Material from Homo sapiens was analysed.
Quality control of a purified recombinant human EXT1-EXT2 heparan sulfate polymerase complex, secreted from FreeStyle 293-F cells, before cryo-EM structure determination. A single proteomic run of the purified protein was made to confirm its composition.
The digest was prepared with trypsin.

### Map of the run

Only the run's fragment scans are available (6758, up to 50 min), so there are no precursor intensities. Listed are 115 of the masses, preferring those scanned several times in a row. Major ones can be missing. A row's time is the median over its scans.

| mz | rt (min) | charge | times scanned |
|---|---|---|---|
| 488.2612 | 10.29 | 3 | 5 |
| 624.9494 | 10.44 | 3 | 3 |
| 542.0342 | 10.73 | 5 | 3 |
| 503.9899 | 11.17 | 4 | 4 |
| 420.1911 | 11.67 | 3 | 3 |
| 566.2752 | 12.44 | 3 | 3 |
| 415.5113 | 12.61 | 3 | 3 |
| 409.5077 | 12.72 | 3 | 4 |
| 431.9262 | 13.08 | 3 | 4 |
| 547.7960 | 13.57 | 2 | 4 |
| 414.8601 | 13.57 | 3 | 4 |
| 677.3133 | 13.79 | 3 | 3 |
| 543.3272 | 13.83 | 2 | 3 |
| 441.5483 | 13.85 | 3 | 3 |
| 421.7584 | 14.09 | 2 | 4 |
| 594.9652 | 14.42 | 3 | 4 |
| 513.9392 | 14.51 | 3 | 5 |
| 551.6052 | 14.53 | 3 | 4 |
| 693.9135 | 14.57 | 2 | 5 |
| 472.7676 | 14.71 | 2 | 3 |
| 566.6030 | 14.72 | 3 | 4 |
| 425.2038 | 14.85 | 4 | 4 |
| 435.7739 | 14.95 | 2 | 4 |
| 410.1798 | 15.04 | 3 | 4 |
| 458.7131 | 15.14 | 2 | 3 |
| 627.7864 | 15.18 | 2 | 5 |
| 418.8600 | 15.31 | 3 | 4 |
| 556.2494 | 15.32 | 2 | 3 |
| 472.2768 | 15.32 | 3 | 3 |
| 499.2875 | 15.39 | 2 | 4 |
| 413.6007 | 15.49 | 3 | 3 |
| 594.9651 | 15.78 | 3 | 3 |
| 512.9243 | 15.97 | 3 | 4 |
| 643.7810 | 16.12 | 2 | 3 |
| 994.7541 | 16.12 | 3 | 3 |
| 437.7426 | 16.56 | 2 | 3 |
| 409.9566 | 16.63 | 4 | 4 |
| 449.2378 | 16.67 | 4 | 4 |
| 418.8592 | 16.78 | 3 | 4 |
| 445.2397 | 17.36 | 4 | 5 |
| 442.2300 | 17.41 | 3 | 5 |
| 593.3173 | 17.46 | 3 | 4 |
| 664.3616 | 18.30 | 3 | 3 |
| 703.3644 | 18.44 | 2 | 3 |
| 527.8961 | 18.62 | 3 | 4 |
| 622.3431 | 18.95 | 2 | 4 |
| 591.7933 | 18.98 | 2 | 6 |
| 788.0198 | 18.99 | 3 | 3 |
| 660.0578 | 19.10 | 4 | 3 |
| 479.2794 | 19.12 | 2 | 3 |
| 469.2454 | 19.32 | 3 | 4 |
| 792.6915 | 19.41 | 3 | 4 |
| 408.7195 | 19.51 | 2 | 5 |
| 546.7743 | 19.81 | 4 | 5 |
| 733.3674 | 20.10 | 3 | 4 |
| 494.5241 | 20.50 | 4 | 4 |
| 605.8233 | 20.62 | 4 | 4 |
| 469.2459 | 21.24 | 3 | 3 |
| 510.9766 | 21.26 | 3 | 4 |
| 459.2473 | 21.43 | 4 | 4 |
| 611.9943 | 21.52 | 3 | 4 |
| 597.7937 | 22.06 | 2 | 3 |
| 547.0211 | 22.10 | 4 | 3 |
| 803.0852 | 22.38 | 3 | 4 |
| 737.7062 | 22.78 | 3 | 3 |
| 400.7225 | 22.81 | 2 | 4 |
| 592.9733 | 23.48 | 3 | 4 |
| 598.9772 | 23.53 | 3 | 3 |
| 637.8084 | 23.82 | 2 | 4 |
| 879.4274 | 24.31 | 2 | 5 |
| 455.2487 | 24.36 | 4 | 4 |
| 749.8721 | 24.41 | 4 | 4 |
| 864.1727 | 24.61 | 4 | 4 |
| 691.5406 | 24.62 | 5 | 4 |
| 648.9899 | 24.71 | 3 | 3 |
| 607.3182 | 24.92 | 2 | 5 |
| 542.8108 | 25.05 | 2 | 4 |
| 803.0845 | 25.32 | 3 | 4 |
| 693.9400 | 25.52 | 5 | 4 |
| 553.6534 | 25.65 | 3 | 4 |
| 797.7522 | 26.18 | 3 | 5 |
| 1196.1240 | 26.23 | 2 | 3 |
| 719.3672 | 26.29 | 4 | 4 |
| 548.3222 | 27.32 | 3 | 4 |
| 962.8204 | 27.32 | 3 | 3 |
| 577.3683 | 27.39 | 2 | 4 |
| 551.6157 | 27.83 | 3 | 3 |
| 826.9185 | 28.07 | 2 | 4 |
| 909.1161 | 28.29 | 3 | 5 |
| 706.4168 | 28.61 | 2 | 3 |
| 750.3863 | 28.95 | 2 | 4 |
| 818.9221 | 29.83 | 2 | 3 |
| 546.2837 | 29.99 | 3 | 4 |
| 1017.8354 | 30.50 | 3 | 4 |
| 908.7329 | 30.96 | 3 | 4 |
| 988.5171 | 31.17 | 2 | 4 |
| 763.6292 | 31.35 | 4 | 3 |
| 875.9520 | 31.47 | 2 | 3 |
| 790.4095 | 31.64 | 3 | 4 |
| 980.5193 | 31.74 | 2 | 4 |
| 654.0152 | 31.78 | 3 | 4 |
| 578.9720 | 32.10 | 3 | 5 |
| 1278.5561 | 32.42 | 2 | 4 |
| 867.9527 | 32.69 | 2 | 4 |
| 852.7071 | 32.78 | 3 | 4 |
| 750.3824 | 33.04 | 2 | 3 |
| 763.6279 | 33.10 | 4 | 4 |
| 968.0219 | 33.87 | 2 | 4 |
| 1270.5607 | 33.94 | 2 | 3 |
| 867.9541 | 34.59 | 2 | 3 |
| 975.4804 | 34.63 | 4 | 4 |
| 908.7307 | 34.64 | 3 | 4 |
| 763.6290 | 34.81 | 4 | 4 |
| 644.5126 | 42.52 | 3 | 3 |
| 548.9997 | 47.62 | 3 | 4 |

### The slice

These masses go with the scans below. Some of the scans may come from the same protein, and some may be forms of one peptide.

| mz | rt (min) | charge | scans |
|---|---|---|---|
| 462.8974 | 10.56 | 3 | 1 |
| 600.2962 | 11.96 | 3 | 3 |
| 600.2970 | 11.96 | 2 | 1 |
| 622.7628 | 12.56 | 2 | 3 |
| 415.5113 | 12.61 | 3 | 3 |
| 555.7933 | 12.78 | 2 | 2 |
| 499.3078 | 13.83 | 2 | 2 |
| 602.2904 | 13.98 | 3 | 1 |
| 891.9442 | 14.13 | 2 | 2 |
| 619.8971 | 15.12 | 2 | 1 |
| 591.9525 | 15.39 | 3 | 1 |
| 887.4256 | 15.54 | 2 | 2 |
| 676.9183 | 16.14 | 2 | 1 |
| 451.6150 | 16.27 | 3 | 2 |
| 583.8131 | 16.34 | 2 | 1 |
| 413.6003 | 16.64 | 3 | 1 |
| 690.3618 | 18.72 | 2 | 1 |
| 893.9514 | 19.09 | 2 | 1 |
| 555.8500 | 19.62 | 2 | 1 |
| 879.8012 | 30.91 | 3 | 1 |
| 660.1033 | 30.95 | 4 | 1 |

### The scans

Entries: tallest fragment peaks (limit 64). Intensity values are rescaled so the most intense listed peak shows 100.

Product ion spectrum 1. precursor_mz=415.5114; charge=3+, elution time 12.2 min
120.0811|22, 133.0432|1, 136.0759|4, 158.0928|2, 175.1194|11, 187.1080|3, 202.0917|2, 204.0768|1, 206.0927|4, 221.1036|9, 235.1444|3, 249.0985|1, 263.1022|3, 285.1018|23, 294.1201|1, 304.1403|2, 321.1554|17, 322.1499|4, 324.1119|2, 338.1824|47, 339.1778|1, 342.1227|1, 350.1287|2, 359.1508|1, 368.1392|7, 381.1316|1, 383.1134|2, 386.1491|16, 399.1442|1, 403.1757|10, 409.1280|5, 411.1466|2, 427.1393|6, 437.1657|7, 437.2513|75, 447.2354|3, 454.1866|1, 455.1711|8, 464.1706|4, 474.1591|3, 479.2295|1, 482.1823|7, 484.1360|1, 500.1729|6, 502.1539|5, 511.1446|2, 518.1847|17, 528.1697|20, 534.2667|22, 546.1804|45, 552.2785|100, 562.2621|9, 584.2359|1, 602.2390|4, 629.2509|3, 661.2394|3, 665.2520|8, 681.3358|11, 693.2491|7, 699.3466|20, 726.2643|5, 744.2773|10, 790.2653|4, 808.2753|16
Peak annotations: 552.2785 (y4), 437.2513 (y3), 338.1824 (y2), 546.1804 (b4), 285.1018 (b2), 534.2667 (y4-H2O), 120.0811 (imm. F), 528.1697 (b4-H2O), 699.3466 (y5), 518.1847 (a4), 321.1554 (y2-NH3), 808.2753 (b6), 386.1491 (b3), 681.3358 (y5-H2O), 175.1194 (y1), 744.2773 (b6-CH4SO), 221.1036 (b2-CH4SO), 665.2520 (a5), 482.1823 (b4-CH4SO), 693.2491 (b5), 368.1392 (b3-H2O), 322.1499 (b3-CH4SO), 136.0759 (imm. Y), 790.2653 (b6-H2O), 629.2509 (b5-CH4SO), 263.1022 (int FD), 158.0928 (y1-NH3), 399.1442 (int HTC(cam)), 133.0432 (imm. C(cam)), 381.1316 (int HTC(cam)-H2O)
What it could be: {"M(ox)HTC(cam)FDVYR": 0.99}
From: Exostosin-2 (EXT2, Q93063)

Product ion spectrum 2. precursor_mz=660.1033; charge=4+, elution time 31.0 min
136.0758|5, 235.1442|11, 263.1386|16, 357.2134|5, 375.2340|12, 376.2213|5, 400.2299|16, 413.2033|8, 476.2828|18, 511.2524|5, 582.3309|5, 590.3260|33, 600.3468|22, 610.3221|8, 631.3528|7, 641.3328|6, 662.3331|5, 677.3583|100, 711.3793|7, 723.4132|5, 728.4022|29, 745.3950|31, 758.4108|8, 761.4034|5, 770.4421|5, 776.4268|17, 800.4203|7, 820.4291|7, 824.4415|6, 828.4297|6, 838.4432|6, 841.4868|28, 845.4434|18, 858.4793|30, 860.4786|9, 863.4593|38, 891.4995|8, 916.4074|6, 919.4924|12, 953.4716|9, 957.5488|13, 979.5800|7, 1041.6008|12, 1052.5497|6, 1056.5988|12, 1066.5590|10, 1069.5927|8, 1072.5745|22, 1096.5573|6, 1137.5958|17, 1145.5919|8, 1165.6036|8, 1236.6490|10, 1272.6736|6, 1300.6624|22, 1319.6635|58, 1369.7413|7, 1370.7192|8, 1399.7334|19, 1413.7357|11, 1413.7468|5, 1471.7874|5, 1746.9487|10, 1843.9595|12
Peak annotations: 677.3583 (y6), 863.4593 (y8), 590.3260 (y5), 1072.5745 (b19-H2O(2+)), 845.4434 (y8-H2O), 476.2828 (y4), 776.4268 (y7), 263.1386 (b2), 375.2340 (y3), 1843.9595 (b16-H2O), 235.1442 (a2), 758.4108 (y7-H2O), 610.3221 (b5), 641.3328 (y12(2+)), 838.4432 (b14(2+)), 376.2213 (b3), 511.2524 (int YIYA), 582.3309 (a5), 1471.7874 (b12), 723.4132 (b6), 136.0758 (imm. Y)
What it could be: {"VYIYALKKYVDDFGVSVSNTISR": 0.99}
From: Exostosin-2 (EXT2, Q93063)

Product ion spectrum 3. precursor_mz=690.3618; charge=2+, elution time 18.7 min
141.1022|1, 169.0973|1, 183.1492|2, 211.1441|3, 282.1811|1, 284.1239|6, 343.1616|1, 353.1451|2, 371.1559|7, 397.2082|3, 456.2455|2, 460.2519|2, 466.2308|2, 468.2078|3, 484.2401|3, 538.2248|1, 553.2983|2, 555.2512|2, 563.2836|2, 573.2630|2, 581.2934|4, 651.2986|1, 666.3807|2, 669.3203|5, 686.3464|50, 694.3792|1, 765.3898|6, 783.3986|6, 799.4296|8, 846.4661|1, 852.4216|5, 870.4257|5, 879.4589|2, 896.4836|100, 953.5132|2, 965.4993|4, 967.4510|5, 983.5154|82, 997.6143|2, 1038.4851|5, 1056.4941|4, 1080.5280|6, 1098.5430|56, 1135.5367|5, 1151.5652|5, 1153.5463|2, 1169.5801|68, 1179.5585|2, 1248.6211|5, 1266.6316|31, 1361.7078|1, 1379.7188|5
Peak annotations: 896.4836 (y8), 983.5154 (y9), 1169.5801 (y11), 1098.5430 (y10), 686.3464 (y6), 1266.6316 (y12), 799.4296 (y7), 371.1559 (int PADS), 284.1239 (int PAD), 1080.5280 (y10-H2O), 1151.5652 (y11-H2O), 1248.6211 (b12), 1379.7188 (p), 669.3203 (y6-NH3), 965.4993 (y9-H2O), 581.2934 (b6), 484.2401 (b5), 397.2082 (b4), 211.1441 (b2), 468.2078 (int PADSP), 456.2455 (a5), 555.2512 (int PERGD), 460.2519 (y4), 183.1492 (a2), 666.3807 (a7), 553.2983 (a6), 563.2836 (b6-H2O), 879.4589 (y8-NH3), 466.2308 (b5-H2O), 169.0973 (int PA), 694.3792 (b7), 141.1022 (int PA-CO), 282.1811 (b3)
What it could be: {"LPADSPIPERGDL": 0.99}
From: Exostosin-2 (EXT2, Q93063)

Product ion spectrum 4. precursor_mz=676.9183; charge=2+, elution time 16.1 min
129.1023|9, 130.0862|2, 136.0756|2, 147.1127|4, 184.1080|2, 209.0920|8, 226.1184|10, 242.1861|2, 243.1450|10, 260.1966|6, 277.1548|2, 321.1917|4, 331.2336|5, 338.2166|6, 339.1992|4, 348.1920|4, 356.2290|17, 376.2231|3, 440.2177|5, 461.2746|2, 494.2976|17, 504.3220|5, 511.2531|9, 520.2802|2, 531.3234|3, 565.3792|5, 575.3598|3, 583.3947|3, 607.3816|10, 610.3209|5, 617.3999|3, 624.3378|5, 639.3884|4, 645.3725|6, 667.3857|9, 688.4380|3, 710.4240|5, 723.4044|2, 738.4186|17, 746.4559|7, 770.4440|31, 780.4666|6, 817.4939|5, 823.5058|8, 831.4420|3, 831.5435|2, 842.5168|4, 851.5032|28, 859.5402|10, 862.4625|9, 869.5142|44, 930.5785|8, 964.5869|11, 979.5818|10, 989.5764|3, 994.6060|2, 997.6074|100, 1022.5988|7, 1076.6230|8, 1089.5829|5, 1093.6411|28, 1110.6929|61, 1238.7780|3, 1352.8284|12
Peak annotations: 997.6074 (y8), 1110.6929 (y9), 869.5142 (y7), 770.4440 (y6), 1093.6411 (b9), 494.2976 (y4), 356.2290 (b3), 1352.8284 (p), 859.5402 (b7), 243.1450 (b2), 607.3816 (y5), 226.1184 (b2-NH3), 129.1023 (y1-H2O), 511.2531 (int YIYA), 1076.6230 (b9-NH3), 1022.5988 (b8), 746.4559 (b6), 338.2166 (b3-H2O), 260.1966 (y2), 331.2336 (y3), 565.3792 (b5-H2O), 440.2177 (int YIY), 339.1992 (b3-NH3), 842.5168 (b7-NH3), 147.1127 (y1), 348.1920 (int IYA), 583.3947 (b5), 376.2231 (int VYI), 1238.7780 (y10), 277.1548 (int YI), 242.1861 (y2-H2O), 136.0756 (imm. Y), 130.0862 (y1-NH3), 994.6060 (a8), 831.5435 (a7), 461.2746 (int IYAL)
What it could be: {"NKIKVYIYALK": 0.99}
From: Exostosin-2 (EXT2, Q93063)

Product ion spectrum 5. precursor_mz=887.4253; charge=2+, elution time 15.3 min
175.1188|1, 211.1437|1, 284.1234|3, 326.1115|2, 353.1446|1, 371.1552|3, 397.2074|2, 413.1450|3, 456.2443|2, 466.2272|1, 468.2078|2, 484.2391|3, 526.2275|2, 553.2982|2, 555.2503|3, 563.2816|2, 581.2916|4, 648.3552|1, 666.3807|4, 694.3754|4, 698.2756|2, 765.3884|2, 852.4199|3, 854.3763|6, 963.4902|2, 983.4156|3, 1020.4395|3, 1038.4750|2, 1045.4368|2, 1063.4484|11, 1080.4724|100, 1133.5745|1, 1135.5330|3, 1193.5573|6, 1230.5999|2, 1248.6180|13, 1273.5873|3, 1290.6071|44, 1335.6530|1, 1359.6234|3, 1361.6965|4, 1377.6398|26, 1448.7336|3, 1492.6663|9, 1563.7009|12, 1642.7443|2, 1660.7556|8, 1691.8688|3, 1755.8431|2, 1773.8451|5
Against scan 3, the neutral mass is about 394.13 Da heavier. The peaks in common include scan 3's b2, b4, b5, b6, b7 and b12. Moved by the same mass: scan 3's y4 to 854.3763 (y7 here), y6 to 1080.4724 (y9 here), y7 to 1193.5573 (y10 here), y8 to 1290.6071 (y11 here), y9 to 1377.6398 (y12 here).
Peak annotations: 1080.4724 (y9), 1290.6071 (y11), 1377.6398 (y12), 1248.6180 (b12), 1563.7009 (y14), 1063.4484 (y9-NH3), 1492.6663 (y13), 1660.7556 (y15), 854.3763 (y7), 1193.5573 (y10), 1773.8451 (p), 581.2916 (b6), 1361.6965 (b13), 666.3807 (a7), 694.3754 (b7), 371.1552 (int PADS), 1273.5873 (y11-NH3), 484.2391 (b5), 1448.7336 (b14), 1359.6234 (y12-H2O), 413.1450 (y3), 555.2503 (int PERGD), 284.1234 (int PAD), 983.4156 (y8), 698.2756 (y6), 1642.7443 (y15-H2O), 553.2982 (a6), 397.2074 (b4), 526.2275 (y4), 563.2816 (b6-H2O), 468.2078 (int PADSP), 326.1115 (y2), 1230.5999 (b12-H2O), 456.2443 (a5), 175.1188 (y1), 466.2272 (b5-H2O), 211.1437 (b2)
What it could be: {"LPADSPIPERGDLSC(triox)R": 0.90}
From: Exostosin-2 (EXT2, Q93063)

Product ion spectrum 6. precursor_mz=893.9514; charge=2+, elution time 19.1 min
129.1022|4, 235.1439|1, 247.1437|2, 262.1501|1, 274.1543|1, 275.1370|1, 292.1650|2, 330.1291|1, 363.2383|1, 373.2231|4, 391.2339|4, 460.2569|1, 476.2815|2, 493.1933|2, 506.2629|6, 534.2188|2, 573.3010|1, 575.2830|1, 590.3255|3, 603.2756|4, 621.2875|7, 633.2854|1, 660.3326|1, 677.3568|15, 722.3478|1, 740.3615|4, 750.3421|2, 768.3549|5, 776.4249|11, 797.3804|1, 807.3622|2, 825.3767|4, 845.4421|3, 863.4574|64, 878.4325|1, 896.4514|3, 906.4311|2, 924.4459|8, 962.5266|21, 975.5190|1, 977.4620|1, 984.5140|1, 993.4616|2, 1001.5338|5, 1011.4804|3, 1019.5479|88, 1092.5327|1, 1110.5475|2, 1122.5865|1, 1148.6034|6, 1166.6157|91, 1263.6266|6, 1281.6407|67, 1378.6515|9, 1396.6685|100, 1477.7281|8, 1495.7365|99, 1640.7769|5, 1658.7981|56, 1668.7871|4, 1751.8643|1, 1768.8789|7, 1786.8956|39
Against scan 2, this peptide measures about 850.50 Da lighter. Shared peaks include scan 2's y4, y5, y6, y7 and y8. Shifted by that mass: scan 2's b12 to 621.2875 (b5 here).
Peak annotations: 1396.6685 (y13), 1495.7365 (y14), 1166.6157 (y11), 1019.5479 (y10), 1281.6407 (y12), 863.4574 (y8), 1658.7981 (y15), 1786.8956 (p), 962.5266 (y9), 677.3568 (y6), 776.4249 (y7), 1378.6515 (y13-H2O), 924.4459 (b8), 1477.7281 (y14-H2O), 621.2875 (b5), 1263.6266 (y12-H2O), 506.2629 (b4), 1148.6034 (y11-H2O), 768.3549 (b6), 1001.5338 (y10-H2O), 1640.7769 (y15-H2O), 740.3615 (a6), 391.2339 (b3), 825.3767 (b7), 373.2231 (b3-H2O), 603.2756 (b5-H2O), 845.4421 (y8-H2O), 896.4514 (a8), 1011.4804 (b9), 590.3255 (y5), 292.1650 (b2), 906.4311 (b8-H2O), 1110.5475 (b10), 750.3421 (b6-H2O), 807.3622 (b7-H2O), 476.2815 (y4), 993.4616 (b9-H2O), 493.1933 (int YVDD), 1092.5327 (b10-H2O), 274.1543 (b2-H2O), 363.2383 (a3), 660.3326 (y6-NH3), 797.3804 (a7), 330.1291 (int VDD), 573.3010 (y5-NH3), 262.1501 (y2), 275.1370 (b2-NH3)
What it could be: {"KYVDDFGVSVSNTISR": 0.99}
From: Exostosin-2 (EXT2, Q93063)

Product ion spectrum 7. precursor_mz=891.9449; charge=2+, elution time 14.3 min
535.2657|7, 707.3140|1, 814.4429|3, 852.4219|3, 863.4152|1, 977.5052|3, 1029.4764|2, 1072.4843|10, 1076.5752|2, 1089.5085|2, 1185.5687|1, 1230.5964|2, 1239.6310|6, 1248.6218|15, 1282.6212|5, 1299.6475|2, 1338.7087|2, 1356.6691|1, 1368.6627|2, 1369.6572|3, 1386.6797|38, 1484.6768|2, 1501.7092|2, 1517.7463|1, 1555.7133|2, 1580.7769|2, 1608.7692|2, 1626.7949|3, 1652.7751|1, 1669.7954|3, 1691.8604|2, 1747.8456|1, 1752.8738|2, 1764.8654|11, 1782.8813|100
Relative to scan 5, the neutral mass is about 9.04 Da heavier. Recurring here: that scan's b12. Moved by the same mass: scan 5's y4 to 535.2657, y6 to 707.3140, y7 to 863.4152, y9 to 1089.5085, y11 to 1299.6475.
Peak annotations: 1782.8813 (p), 1386.6797 (y12), 1248.6218 (b12), 1072.4843 (y9-NH3), 535.2657 (y4), 1282.6212 (y11-NH3), 1669.7954 (y15), 1369.6572 (y12-NH3), 1089.5085 (y9), 1368.6627 (y12-H2O), 1608.7692 (b15), 1076.5752 (b10), 1484.6768 (y13-NH3), 1501.7092 (y13), 1555.7133 (y14-NH3), 1580.7769 (a15), 1299.6475 (y11), 1652.7751 (y15-NH3), 863.4152 (y7), 707.3140 (y6), 1185.5687 (y10-NH3)
What it could be: {"LPADSPIPERGDLSC(cam)R": 0.99}
From: Exostosin-2 (EXT2, Q93063)

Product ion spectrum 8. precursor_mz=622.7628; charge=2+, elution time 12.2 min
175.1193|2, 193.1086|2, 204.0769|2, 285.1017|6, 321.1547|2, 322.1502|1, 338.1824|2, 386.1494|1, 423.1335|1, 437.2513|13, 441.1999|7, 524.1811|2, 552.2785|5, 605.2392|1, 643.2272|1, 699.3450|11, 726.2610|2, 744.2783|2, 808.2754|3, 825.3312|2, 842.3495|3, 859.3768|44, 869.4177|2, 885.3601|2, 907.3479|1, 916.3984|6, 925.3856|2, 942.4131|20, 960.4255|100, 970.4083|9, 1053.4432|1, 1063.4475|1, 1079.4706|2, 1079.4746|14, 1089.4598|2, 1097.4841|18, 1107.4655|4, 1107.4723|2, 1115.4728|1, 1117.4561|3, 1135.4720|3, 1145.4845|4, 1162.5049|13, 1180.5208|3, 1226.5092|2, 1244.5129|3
The same neutral mass as scan 1, in a different charge state and at about the same time. Recurring here: scan 1's b2, b3, b6, y1, y2, y3, y4 and y5.
Peak annotations: 960.4255 (y7), 859.3768 (y6), 942.4131 (y7-H2O), 1097.4841 (y8), 1079.4746 (y8-H2O), 437.2513 (y3), 699.3450 (y5), 285.1017 (b2), 552.2785 (y4), 842.3495 (y6-NH3), 1244.5129 (p), 808.2754 (b6), 744.2783 (b6-CH4SO), 524.1811 (int TC(cam)FD), 321.1547 (y2-NH3), 175.1193 (y1), 338.1824 (y2), 423.1335 (int C(cam)FD), 907.3479 (b7), 322.1502 (b3-CH4SO), 386.1494 (b3)
What it could be: {"M(ox)HTC(cam)FDVYR": 0.99}
From: Exostosin-2 (EXT2, Q93063)

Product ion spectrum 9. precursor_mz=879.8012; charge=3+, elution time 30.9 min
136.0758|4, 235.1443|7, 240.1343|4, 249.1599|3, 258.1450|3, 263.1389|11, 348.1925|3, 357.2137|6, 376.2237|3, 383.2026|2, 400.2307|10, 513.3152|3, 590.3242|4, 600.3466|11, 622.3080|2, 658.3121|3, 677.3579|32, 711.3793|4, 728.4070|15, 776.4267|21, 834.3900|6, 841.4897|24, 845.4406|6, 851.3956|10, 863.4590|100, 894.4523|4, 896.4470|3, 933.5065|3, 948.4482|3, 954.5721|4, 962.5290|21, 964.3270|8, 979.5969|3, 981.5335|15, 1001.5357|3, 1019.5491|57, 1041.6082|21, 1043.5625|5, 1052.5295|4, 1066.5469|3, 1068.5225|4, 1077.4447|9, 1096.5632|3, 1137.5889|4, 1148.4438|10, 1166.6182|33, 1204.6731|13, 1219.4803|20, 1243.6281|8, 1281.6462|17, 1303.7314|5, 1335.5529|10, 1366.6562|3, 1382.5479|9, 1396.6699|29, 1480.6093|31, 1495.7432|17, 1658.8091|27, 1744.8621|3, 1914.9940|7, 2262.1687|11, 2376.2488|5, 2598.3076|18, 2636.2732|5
The same neutral mass as scan 2, at another charge and at about the same time. Shared peaks include that scan's b2, b3, y5, y6, y7 and y8.
Peak annotations: 863.4590 (y8), 1019.5491 (y10), 1166.6182 (y11), 677.3579 (y6), 1396.6699 (y13), 1658.8091 (y15), 962.5290 (y9), 776.4267 (y7), 1281.6462 (y12), 1495.7432 (y14), 263.1389 (b2), 2262.1687 (y20), 235.1443 (a2), 1914.9940 (y17), 845.4406 (y8-H2O), 2376.2488 (b21), 590.3242 (y5), 136.0758 (imm. Y), 376.2237 (b3), 1001.5357 (y10-H2O), 979.5969 (b8), 348.1925 (int IYA)
What it could be: {"VYIYALKKYVDDFGVSVSNTISR": 0.99}
From: Exostosin-2 (EXT2, Q93063)

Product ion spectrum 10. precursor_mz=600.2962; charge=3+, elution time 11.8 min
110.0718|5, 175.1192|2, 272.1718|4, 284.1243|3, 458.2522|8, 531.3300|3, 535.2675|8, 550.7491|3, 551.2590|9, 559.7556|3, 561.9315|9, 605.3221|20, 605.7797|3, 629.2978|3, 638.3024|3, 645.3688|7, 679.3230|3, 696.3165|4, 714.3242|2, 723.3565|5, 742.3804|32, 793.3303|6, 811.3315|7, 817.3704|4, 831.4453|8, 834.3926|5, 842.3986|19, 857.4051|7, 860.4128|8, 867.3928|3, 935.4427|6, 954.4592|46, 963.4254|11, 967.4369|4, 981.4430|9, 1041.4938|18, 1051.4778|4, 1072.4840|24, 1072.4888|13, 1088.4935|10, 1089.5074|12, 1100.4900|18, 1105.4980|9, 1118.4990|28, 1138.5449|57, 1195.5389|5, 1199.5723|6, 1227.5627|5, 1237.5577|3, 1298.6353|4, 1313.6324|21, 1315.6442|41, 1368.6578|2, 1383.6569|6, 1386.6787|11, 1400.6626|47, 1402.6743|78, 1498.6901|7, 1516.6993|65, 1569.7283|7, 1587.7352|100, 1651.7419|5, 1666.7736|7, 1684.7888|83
Peak annotations: none
What it could be: unidentified

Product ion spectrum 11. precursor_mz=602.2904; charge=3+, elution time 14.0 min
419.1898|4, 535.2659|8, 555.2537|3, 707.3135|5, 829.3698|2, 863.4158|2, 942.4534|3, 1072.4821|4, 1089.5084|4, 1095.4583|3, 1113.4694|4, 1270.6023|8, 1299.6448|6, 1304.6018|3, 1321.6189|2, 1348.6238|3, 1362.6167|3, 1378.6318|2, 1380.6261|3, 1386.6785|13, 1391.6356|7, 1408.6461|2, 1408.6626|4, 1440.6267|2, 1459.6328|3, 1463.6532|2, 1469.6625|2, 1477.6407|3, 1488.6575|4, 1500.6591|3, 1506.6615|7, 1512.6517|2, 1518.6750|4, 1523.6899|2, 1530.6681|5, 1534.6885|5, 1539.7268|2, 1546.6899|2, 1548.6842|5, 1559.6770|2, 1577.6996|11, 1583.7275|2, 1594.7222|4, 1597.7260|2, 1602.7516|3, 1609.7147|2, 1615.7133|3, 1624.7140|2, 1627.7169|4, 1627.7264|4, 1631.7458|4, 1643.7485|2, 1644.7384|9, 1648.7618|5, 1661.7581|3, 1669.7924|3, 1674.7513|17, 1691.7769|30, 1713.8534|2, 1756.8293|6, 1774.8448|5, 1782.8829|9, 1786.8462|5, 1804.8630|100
Against scan 7, the neutral mass is about 21.97 Da heavier. Shared peaks include that scan's y4, y6, y7, y9, y11 and y12. Shifted by that mass: that scan's b12 to 1270.6023, y13 to 1523.6899, y15 to 1691.7769.
Peak annotations: 1804.8630 (p), 1691.7769 (y15), 1674.7513 (y15-NH3), 1386.6785 (y12), 1577.6996 (y14-NH3), 535.2659 (y4), 1270.6023 (b12), 1506.6615 (y13-NH3), 1299.6448 (y11), 707.3135 (y6), 1089.5084 (y9), 1594.7222 (y14), 1072.4821 (y9-NH3), 419.1898 (b4), 942.4534 (b9), 555.2537 (int PERGD), 863.4158 (y7), 1523.6899 (y13)
What it could be: {"LPADSPIPERGDLSC(cam)R with a sodium ion in place of a proton (+21.982 Da) (unlocalised)": 0.90}
From: Exostosin-2 (EXT2, Q93063)

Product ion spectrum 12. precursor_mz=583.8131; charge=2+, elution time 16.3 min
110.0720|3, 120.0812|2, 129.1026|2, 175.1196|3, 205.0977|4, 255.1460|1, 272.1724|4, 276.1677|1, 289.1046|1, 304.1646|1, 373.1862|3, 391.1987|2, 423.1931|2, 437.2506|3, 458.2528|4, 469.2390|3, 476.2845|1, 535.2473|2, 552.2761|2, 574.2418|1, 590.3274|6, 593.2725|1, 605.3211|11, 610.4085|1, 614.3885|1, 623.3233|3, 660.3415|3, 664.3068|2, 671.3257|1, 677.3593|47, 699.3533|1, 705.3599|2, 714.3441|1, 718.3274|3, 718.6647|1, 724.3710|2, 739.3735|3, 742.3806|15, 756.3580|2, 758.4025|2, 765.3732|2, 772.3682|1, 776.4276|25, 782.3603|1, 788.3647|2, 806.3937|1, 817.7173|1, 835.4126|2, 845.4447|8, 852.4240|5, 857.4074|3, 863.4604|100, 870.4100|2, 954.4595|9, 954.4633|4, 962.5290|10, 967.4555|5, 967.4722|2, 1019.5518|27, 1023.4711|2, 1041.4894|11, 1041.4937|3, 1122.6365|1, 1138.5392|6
Relative to scan 6, the neutral mass is about 620.28 Da lighter. Recurring here: that scan's y4, y5, y6, y7, y8, y9 and y10. Shifted by that mass: that scan's b7 to 205.0977 (b2 here), b8 to 304.1646 (b3 here), b9 to 391.1987 (b4 here).
Peak annotations: 863.4604 (y8), 677.3593 (y6), 1019.5518 (y10), 776.4276 (y7), 962.5290 (y9), 845.4447 (y8-H2O), 590.3274 (y5), 205.0977 (b2), 175.1196 (y1), 373.1862 (b4-H2O), 120.0812 (imm. F), 391.1987 (b4), 476.2845 (y4), 304.1646 (b3)
What it could be: {"FGVSVSNTISR": 0.99}
From: Exostosin-2 (EXT2, Q93063)

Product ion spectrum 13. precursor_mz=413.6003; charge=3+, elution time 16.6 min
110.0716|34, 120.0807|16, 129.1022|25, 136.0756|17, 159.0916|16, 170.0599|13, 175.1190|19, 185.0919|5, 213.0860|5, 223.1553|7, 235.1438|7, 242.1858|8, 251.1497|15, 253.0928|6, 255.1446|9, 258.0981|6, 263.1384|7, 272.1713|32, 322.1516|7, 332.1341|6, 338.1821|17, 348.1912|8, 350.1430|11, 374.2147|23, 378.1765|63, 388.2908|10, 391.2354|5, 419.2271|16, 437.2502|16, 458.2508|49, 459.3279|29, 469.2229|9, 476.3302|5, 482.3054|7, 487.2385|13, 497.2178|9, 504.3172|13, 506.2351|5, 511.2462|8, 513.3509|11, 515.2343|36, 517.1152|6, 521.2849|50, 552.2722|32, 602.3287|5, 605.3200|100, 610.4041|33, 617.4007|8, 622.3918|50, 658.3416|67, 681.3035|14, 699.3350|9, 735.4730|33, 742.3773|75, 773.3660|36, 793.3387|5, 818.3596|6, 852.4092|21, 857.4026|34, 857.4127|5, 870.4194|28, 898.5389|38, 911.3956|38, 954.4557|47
Peak annotations: 622.3918 (y5), 898.5389 (y7), 735.4730 (y6), 459.3279 (y4), 129.1022 (y1-H2O), 136.0756 (imm. Y), 504.3172 (b4), 388.2908 (y3), 242.1858 (b2), 617.4007 (b5)
What it could be: {"IKVYIYALKK": 0.99}
From: Exostosin-2 (EXT2, Q93063)

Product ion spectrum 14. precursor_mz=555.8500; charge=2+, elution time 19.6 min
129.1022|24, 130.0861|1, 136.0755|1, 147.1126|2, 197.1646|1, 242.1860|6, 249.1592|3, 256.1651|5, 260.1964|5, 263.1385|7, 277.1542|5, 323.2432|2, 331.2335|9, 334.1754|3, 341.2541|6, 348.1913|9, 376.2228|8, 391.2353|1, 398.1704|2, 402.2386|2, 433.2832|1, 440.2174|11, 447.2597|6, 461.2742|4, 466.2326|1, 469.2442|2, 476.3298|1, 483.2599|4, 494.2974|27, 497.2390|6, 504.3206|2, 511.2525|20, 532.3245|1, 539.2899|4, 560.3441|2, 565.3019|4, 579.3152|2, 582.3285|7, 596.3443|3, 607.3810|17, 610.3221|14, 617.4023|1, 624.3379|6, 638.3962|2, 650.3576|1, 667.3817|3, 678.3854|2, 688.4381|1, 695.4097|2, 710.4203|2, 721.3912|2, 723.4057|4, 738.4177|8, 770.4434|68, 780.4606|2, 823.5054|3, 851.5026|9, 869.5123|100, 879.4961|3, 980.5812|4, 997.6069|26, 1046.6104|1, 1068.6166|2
Against scan 13, the neutral mass is about 128.09 Da lighter. Shared peaks include scan 13's b2, b4 and b5. Shifted by that mass: scan 13's y3 to 260.1964 (y2 here), y4 to 331.2335 (y3 here), y5 to 494.2974 (y4 here), y6 to 607.3810 (y5 here), y7 to 770.4434 (y6 here).
Peak annotations: 869.5123 (y7), 770.4434 (y6), 494.2974 (y4), 997.6069 (y8), 129.1022 (y1-H2O), 511.2525 (int YIYA), 607.3810 (y5), 440.2174 (int YIY), 851.5026 (b7), 348.1913 (int IYA), 331.2335 (y3), 376.2228 (int VYI), 263.1385 (int VY), 341.2541 (b3), 242.1860 (b2), 277.1542 (int YI), 260.1964 (y2), 980.5812 (y8-NH3), 539.2899 (int VYIY), 461.2742 (int IYAL), 823.5054 (a7), 249.1592 (int YI-CO), 147.1126 (y1), 504.3206 (b4), 323.2432 (b3-H2O), 780.4606 (b6), 136.0755 (imm. Y), 617.4023 (b5), 391.2353 (int KVY), 130.0861 (y1-NH3)
What it could be: {"IKVYIYALK": 0.99}
From: Exostosin-2 (EXT2, Q93063)

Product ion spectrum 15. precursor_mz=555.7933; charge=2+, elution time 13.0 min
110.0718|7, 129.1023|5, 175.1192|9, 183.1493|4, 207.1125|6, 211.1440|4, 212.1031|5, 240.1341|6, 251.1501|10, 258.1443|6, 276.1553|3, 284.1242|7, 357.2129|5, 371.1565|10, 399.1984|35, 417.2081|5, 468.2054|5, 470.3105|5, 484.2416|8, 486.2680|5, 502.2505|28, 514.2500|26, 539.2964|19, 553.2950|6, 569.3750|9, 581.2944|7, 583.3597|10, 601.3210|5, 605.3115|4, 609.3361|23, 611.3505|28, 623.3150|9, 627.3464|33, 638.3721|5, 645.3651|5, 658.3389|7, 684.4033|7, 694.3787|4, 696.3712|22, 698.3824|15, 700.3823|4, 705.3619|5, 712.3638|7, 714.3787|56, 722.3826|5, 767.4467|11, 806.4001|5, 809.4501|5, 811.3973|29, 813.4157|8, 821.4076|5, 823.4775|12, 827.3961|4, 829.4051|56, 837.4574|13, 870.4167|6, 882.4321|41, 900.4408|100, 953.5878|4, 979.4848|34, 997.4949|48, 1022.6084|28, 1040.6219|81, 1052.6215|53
Relative to scan 3, this peptide measures about 269.14 Da lighter. The peaks in common include that scan's b2, b5, b6 and b7. Shifted by that mass: that scan's y6 to 417.2081 (y3 here), y8 to 627.3464 (y5 here), y9 to 714.3787 (y6 here), y10 to 829.4051 (y7 here), y11 to 900.4408 (y8 here).
Peak annotations: 900.4408 (y8), 714.3787 (y6), 829.4051 (y7), 997.4949 (y9), 882.4321 (y8-H2O), 399.1984 (y3-H2O), 979.4848 (y9-H2O), 627.3464 (y5), 811.3973 (y7-H2O), 609.3361 (y5-H2O), 696.3712 (y6-H2O), 371.1565 (int PADS), 175.1192 (y1), 484.2416 (b5), 581.2944 (b6), 284.1242 (int PAD), 553.2950 (a6), 417.2081 (y3), 694.3787 (b7), 211.1440 (b2), 183.1493 (a2)
What it could be: {"LPADSPIP(ox)ER": 0.70}
From: Exostosin-2 (EXT2, Q93063), if the peptide is right

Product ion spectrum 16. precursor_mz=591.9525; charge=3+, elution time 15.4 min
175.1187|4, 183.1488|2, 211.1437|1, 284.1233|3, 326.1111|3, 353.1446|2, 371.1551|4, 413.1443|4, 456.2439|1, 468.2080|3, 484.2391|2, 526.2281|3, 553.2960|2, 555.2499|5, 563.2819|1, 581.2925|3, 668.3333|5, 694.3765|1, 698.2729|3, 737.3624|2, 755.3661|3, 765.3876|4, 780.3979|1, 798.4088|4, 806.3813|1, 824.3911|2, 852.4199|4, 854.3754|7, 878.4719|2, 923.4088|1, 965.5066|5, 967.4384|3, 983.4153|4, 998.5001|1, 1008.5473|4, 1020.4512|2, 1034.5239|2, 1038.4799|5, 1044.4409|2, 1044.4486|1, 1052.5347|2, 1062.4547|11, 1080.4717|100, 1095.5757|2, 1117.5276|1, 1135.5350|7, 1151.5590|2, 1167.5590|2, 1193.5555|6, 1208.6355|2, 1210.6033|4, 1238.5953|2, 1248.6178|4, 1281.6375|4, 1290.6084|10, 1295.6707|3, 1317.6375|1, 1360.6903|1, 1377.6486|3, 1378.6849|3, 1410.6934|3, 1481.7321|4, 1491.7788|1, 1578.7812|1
Same neutral mass as scan 5, at another charge and at about the same time. The peaks in common include scan 5's y4, y6, y7, y8, y9, y10, y11 and y12.
Peak annotations: 1080.4717 (y9), 1062.4547 (y9-H2O), 1290.6084 (y11), 854.3754 (y7), 1193.5555 (y10), 555.2499 (int PERGD), 668.3333 (int PERGDL), 983.4153 (y8), 175.1187 (y1), 371.1551 (int PADS), 413.1443 (y3), 1248.6178 (b12), 326.1111 (y2), 581.2925 (b6), 468.2080 (int PADSP), 284.1233 (int PAD), 1377.6486 (y12), 698.2729 (y6), 526.2281 (y4), 484.2391 (b5), 183.1488 (a2), 553.2960 (a6), 211.1437 (b2), 563.2819 (b6-H2O), 456.2439 (a5), 694.3765 (b7)
What it could be: {"LPADSPIPERGDLSC(triox)R": 0.90}
From: Exostosin-2 (EXT2, Q93063)

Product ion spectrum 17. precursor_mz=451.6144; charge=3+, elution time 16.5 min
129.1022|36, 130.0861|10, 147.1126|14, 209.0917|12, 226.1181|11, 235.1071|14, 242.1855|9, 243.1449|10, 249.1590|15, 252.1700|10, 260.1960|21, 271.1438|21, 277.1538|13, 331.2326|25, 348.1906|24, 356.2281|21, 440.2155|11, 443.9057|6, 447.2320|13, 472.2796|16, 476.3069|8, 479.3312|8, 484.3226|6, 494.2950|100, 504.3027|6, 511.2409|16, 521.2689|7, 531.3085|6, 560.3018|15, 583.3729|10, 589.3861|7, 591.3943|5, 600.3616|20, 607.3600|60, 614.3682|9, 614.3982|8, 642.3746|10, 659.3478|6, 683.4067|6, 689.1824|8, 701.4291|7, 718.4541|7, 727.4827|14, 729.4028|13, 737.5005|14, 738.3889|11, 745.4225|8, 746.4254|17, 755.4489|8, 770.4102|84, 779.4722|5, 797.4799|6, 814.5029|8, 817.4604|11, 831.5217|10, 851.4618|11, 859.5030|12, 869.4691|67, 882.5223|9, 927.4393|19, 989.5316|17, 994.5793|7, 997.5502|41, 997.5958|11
The same neutral mass as scan 4, at another charge and at about the same time. The peaks in common include scan 4's b2, b3, y1, y2, y3, y4 and y8.
Peak annotations: 494.2950 (y4), 129.1022 (y1-H2O), 331.2326 (y3), 348.1906 (int IYA), 356.2281 (b3), 260.1960 (y2), 147.1126 (y1), 440.2155 (int YIY), 997.5958 (y8), 226.1181 (b2-NH3), 130.0861 (y1-NH3), 243.1449 (b2), 242.1855 (y2-H2O), 484.3226 (b4)
What it could be: {"NKIKVYIYALK": 0.99}
From: Exostosin-2 (EXT2, Q93063)

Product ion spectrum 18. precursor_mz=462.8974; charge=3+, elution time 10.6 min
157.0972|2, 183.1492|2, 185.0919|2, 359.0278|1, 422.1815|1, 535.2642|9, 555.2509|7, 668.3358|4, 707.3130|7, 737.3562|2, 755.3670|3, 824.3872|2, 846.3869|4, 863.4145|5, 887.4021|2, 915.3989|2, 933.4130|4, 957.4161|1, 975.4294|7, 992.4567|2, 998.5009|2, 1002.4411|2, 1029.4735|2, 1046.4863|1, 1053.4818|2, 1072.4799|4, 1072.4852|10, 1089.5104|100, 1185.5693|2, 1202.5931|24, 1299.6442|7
Compared with scan 7, this peptide measures about 396.20 Da lighter. Recurring here: that scan's y4, y6, y7, y9 and y11.
Peak annotations: 1089.5104 (y9), 1202.5931 (y10), 1072.4852 (y9-NH3), 535.2642 (y4), 1299.6442 (y11), 975.4294 (y8-NH3), 555.2509 (int PERGD), 707.3130 (y6), 863.4145 (y7), 668.3358 (int PERGDL), 846.3869 (y7-NH3), 992.4567 (y8), 185.0919 (b2), 157.0972 (a2), 1185.5693 (y10-NH3), 422.1815 (y3)
What it could be: {"SPIPERGDLSC(cam)R": 0.99}
From: Exostosin-2 (EXT2, Q93063)

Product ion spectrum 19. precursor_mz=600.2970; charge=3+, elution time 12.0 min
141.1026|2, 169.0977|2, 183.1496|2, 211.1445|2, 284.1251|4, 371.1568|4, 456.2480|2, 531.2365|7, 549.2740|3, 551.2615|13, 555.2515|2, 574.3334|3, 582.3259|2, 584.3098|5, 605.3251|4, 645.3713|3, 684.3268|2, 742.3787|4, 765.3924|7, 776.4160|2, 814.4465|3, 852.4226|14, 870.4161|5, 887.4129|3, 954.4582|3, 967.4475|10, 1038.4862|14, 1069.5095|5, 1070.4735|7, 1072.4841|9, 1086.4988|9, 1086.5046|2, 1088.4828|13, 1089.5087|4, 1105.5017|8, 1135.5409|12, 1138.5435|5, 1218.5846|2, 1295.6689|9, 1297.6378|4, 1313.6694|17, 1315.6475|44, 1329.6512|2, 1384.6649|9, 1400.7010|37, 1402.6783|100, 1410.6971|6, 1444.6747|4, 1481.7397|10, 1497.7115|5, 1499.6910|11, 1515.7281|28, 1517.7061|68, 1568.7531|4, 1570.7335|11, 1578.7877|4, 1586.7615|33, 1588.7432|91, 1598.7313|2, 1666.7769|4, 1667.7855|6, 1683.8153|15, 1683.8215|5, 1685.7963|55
Peak annotations: none
What it could be: unknown

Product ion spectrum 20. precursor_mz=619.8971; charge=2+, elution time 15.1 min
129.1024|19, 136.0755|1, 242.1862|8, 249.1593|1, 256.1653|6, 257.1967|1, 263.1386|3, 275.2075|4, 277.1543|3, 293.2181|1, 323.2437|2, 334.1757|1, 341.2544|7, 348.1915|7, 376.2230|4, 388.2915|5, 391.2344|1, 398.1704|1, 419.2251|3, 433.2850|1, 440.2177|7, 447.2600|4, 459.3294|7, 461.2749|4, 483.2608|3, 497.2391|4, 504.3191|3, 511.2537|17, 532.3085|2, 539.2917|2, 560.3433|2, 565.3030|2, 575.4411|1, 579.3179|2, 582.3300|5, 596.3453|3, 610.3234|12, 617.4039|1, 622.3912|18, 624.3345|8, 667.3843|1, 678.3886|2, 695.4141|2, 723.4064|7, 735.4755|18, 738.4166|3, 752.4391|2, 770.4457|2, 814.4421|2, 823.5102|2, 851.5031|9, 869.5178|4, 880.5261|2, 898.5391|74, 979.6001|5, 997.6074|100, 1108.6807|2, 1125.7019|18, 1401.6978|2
The same neutral mass as scan 13, at another charge, but 2 min earlier. Recurring here: that scan's b2, b4, b5, y3, y4, y5, y6 and y7.
Peak annotations: 997.6074 (y8), 898.5391 (y7), 129.1024 (y1-H2O), 1125.7019 (y9), 622.3912 (y5), 735.4755 (y6), 511.2537 (int YIYA), 851.5031 (b7), 242.1862 (b2), 341.2544 (b3), 348.1915 (int IYA), 440.2177 (int YIY), 459.3294 (y4), 388.2915 (y3), 275.2075 (y2), 376.2230 (int VYI), 461.2749 (int IYAL), 263.1386 (int VY), 504.3191 (b4), 277.1543 (int YI), 1108.6807 (y9-NH3), 323.2437 (b3-H2O), 823.5102 (a7), 391.2344 (int KVY), 249.1593 (int YI-CO), 617.4039 (b5), 136.0755 (imm. Y), 257.1967 (y2-H2O)
What it could be: {"IKVYIYALKK": 0.99}
From: Exostosin-2 (EXT2, Q93063)

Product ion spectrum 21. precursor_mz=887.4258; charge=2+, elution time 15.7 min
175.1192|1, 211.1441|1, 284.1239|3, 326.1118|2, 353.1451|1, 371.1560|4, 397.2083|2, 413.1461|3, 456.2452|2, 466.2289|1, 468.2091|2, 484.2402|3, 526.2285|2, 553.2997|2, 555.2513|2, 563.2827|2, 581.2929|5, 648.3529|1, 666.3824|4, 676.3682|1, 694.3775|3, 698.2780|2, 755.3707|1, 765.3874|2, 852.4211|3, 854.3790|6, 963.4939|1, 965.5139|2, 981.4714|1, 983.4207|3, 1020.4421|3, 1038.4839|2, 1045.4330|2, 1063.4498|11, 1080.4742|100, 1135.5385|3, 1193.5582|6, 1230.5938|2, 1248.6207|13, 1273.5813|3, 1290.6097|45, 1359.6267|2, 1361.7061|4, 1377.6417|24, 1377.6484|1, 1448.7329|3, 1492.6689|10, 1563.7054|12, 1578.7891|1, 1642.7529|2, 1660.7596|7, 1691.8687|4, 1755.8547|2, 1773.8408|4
The same precursor as scan 5 and at about the same time. The peaks in common include that scan's y8, y9, y10, y11, y12, y13, y14 and y15.
Peak annotations: 1080.4742 (y9), 1290.6097 (y11), 1377.6417 (y12), 1248.6207 (b12), 1563.7054 (y14), 1063.4498 (y9-NH3), 1492.6689 (y13), 1660.7596 (y15), 854.3790 (y7), 1193.5582 (y10), 581.2929 (b6), 666.3824 (a7), 1773.8408 (p), 1361.7061 (b13), 371.1560 (int PADS), 694.3775 (b7), 1273.5813 (y11-NH3), 1448.7329 (b14), 284.1239 (int PAD), 484.2402 (b5), 413.1461 (y3), 983.4207 (y8), 1359.6267 (y12-H2O), 555.2513 (int PERGD), 553.2997 (a6), 698.2780 (y6), 563.2827 (b6-H2O), 1642.7529 (y15-H2O), 526.2285 (y4), 397.2083 (b4), 468.2091 (int PADSP), 326.1118 (y2), 456.2452 (a5), 175.1192 (y1), 466.2289 (b5-H2O), 676.3682 (b7-H2O), 211.1441 (b2)
What it could be: {"LPADSPIPERGDLSC(triox)R": 0.90}
From: Exostosin-2 (EXT2, Q93063)

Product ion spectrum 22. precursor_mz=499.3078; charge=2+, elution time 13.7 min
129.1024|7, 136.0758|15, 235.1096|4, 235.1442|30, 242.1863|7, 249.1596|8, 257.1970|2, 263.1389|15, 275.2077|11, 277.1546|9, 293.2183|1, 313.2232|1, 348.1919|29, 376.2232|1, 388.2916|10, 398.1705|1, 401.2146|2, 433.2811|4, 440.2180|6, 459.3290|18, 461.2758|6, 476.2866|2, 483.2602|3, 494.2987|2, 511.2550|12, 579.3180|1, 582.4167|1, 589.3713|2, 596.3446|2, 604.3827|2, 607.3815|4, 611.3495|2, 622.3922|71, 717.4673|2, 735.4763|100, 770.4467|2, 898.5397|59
Relative to scan 13, the neutral mass is about 241.18 Da lighter. The peaks in common include scan 13's y3, y4, y5, y6 and y7. Shifted by that mass: scan 13's b4 to 263.1389 (b2 here), b5 to 376.2232 (b3 here).
Peak annotations: 735.4763 (y6), 622.3922 (y5), 898.5397 (y7), 235.1442 (a2), 348.1919 (int IYA), 459.3290 (y4), 263.1389 (b2), 136.0758 (imm. Y), 511.2550 (int YIYA), 275.2077 (y2), 388.2916 (y3), 277.1546 (int YI), 249.1596 (int YI-CO), 129.1024 (y1-H2O), 242.1863 (int LK), 440.2180 (int YIY), 461.2758 (int IYAL), 235.1096 (int YA), 476.2866 (int YALK), 257.1970 (y2-H2O), 376.2232 (b3), 313.2232 (int ALK)
What it could be: {"VYIYALKK": 0.99}
From: Exostosin-2 (EXT2, Q93063)

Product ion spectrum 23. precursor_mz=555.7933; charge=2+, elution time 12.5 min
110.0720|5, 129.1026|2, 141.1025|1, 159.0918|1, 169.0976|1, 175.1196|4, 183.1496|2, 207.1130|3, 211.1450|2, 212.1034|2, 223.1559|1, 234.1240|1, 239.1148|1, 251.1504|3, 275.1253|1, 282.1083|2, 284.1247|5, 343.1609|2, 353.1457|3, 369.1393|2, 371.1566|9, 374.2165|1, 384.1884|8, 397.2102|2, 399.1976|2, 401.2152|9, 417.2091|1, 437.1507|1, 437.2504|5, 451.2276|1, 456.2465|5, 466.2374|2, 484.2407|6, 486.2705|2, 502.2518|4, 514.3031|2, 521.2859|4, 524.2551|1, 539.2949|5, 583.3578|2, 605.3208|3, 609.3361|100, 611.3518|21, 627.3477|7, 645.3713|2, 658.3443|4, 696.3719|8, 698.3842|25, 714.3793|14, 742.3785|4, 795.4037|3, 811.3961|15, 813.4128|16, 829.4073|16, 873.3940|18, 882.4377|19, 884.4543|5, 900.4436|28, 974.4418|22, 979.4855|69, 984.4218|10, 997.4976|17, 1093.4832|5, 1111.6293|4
Against scan 3, the neutral mass is about 269.14 Da lighter. Shared peaks include that scan's b2, b4 and b5. Moved by the same mass: that scan's y8 to 627.3477 (y5 here), y9 to 714.3793 (y6 here), y10 to 829.4073 (y7 here), y11 to 900.4436 (y8 here), y12 to 997.4976 (y9 here).
Peak annotations: 609.3361 (y5-H2O), 979.4855 (y9-H2O), 900.4436 (y8), 882.4377 (y8-H2O), 997.4976 (y9), 829.4073 (y7), 811.3961 (y7-H2O), 714.3793 (y6), 401.2152 (y3), 371.1566 (int PADS), 696.3719 (y6-H2O), 384.1884 (y3-NH3), 627.3477 (y5), 484.2407 (b5), 456.2465 (a5), 284.1247 (int PAD), 175.1196 (y1), 397.2102 (b4), 211.1450 (b2), 514.3031 (y4), 183.1496 (a2), 169.0976 (int PA), 141.1025 (int PA-CO)
What it could be: {"LPADSP(ox)IPER": 0.75}
From: Exostosin-2 (EXT2, Q93063), if the peptide is right

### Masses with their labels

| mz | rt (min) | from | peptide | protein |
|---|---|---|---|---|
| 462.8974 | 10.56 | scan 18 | SPIPERGDLSC(cam)R | EXT2 |
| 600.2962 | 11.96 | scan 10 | no label | - |
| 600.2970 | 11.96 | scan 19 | no label | - |
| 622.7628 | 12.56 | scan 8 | M(ox)HTC(cam)FDVYR | EXT2 |
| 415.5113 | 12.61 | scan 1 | M(ox)HTC(cam)FDVYR | EXT2 |
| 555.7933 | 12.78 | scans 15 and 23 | LPADSP(ox)IPER (uncertain) | EXT2, if the peptide is right |
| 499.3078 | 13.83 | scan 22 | VYIYALKK | EXT2 |
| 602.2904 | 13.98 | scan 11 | LPADSPIPERGDLSC(cam)R plus a sodium ion in place of a proton (+21.982 Da), site not determined | EXT2 |
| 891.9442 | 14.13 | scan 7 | LPADSPIPERGDLSC(cam)R | EXT2 |
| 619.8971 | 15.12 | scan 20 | IKVYIYALKK | EXT2 |
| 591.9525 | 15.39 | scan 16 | LPADSPIPERGDLSC(triox)R | EXT2 |
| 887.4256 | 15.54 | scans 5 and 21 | LPADSPIPERGDLSC(triox)R | EXT2 |
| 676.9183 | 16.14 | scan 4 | NKIKVYIYALK | EXT2 |
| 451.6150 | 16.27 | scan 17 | NKIKVYIYALK | EXT2 |
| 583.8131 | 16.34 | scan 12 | FGVSVSNTISR | EXT2 |
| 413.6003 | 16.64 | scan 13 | IKVYIYALKK | EXT2 |
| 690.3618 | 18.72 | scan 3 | LPADSPIPERGDL | EXT2 |
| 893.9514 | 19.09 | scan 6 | KYVDDFGVSVSNTISR | EXT2 |
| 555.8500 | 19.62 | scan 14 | IKVYIYALK | EXT2 |
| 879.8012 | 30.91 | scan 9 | VYIYALKKYVDDFGVSVSNTISR | EXT2 |
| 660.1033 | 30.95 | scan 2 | VYIYALKKYVDDFGVSVSNTISR | EXT2 |

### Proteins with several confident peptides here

- Scans 1, 2, 3, 4, 5, 6, 7, 8, 9, 11, 12, 13, 14, 16, 17, 18, 20, 21 and 22: 11 peptides of Exostosin-2 (EXT2, Q93063). These scans cover residues 71-95 and 102-128 of its 718 residues. Scans 15 and 23 may belong here too.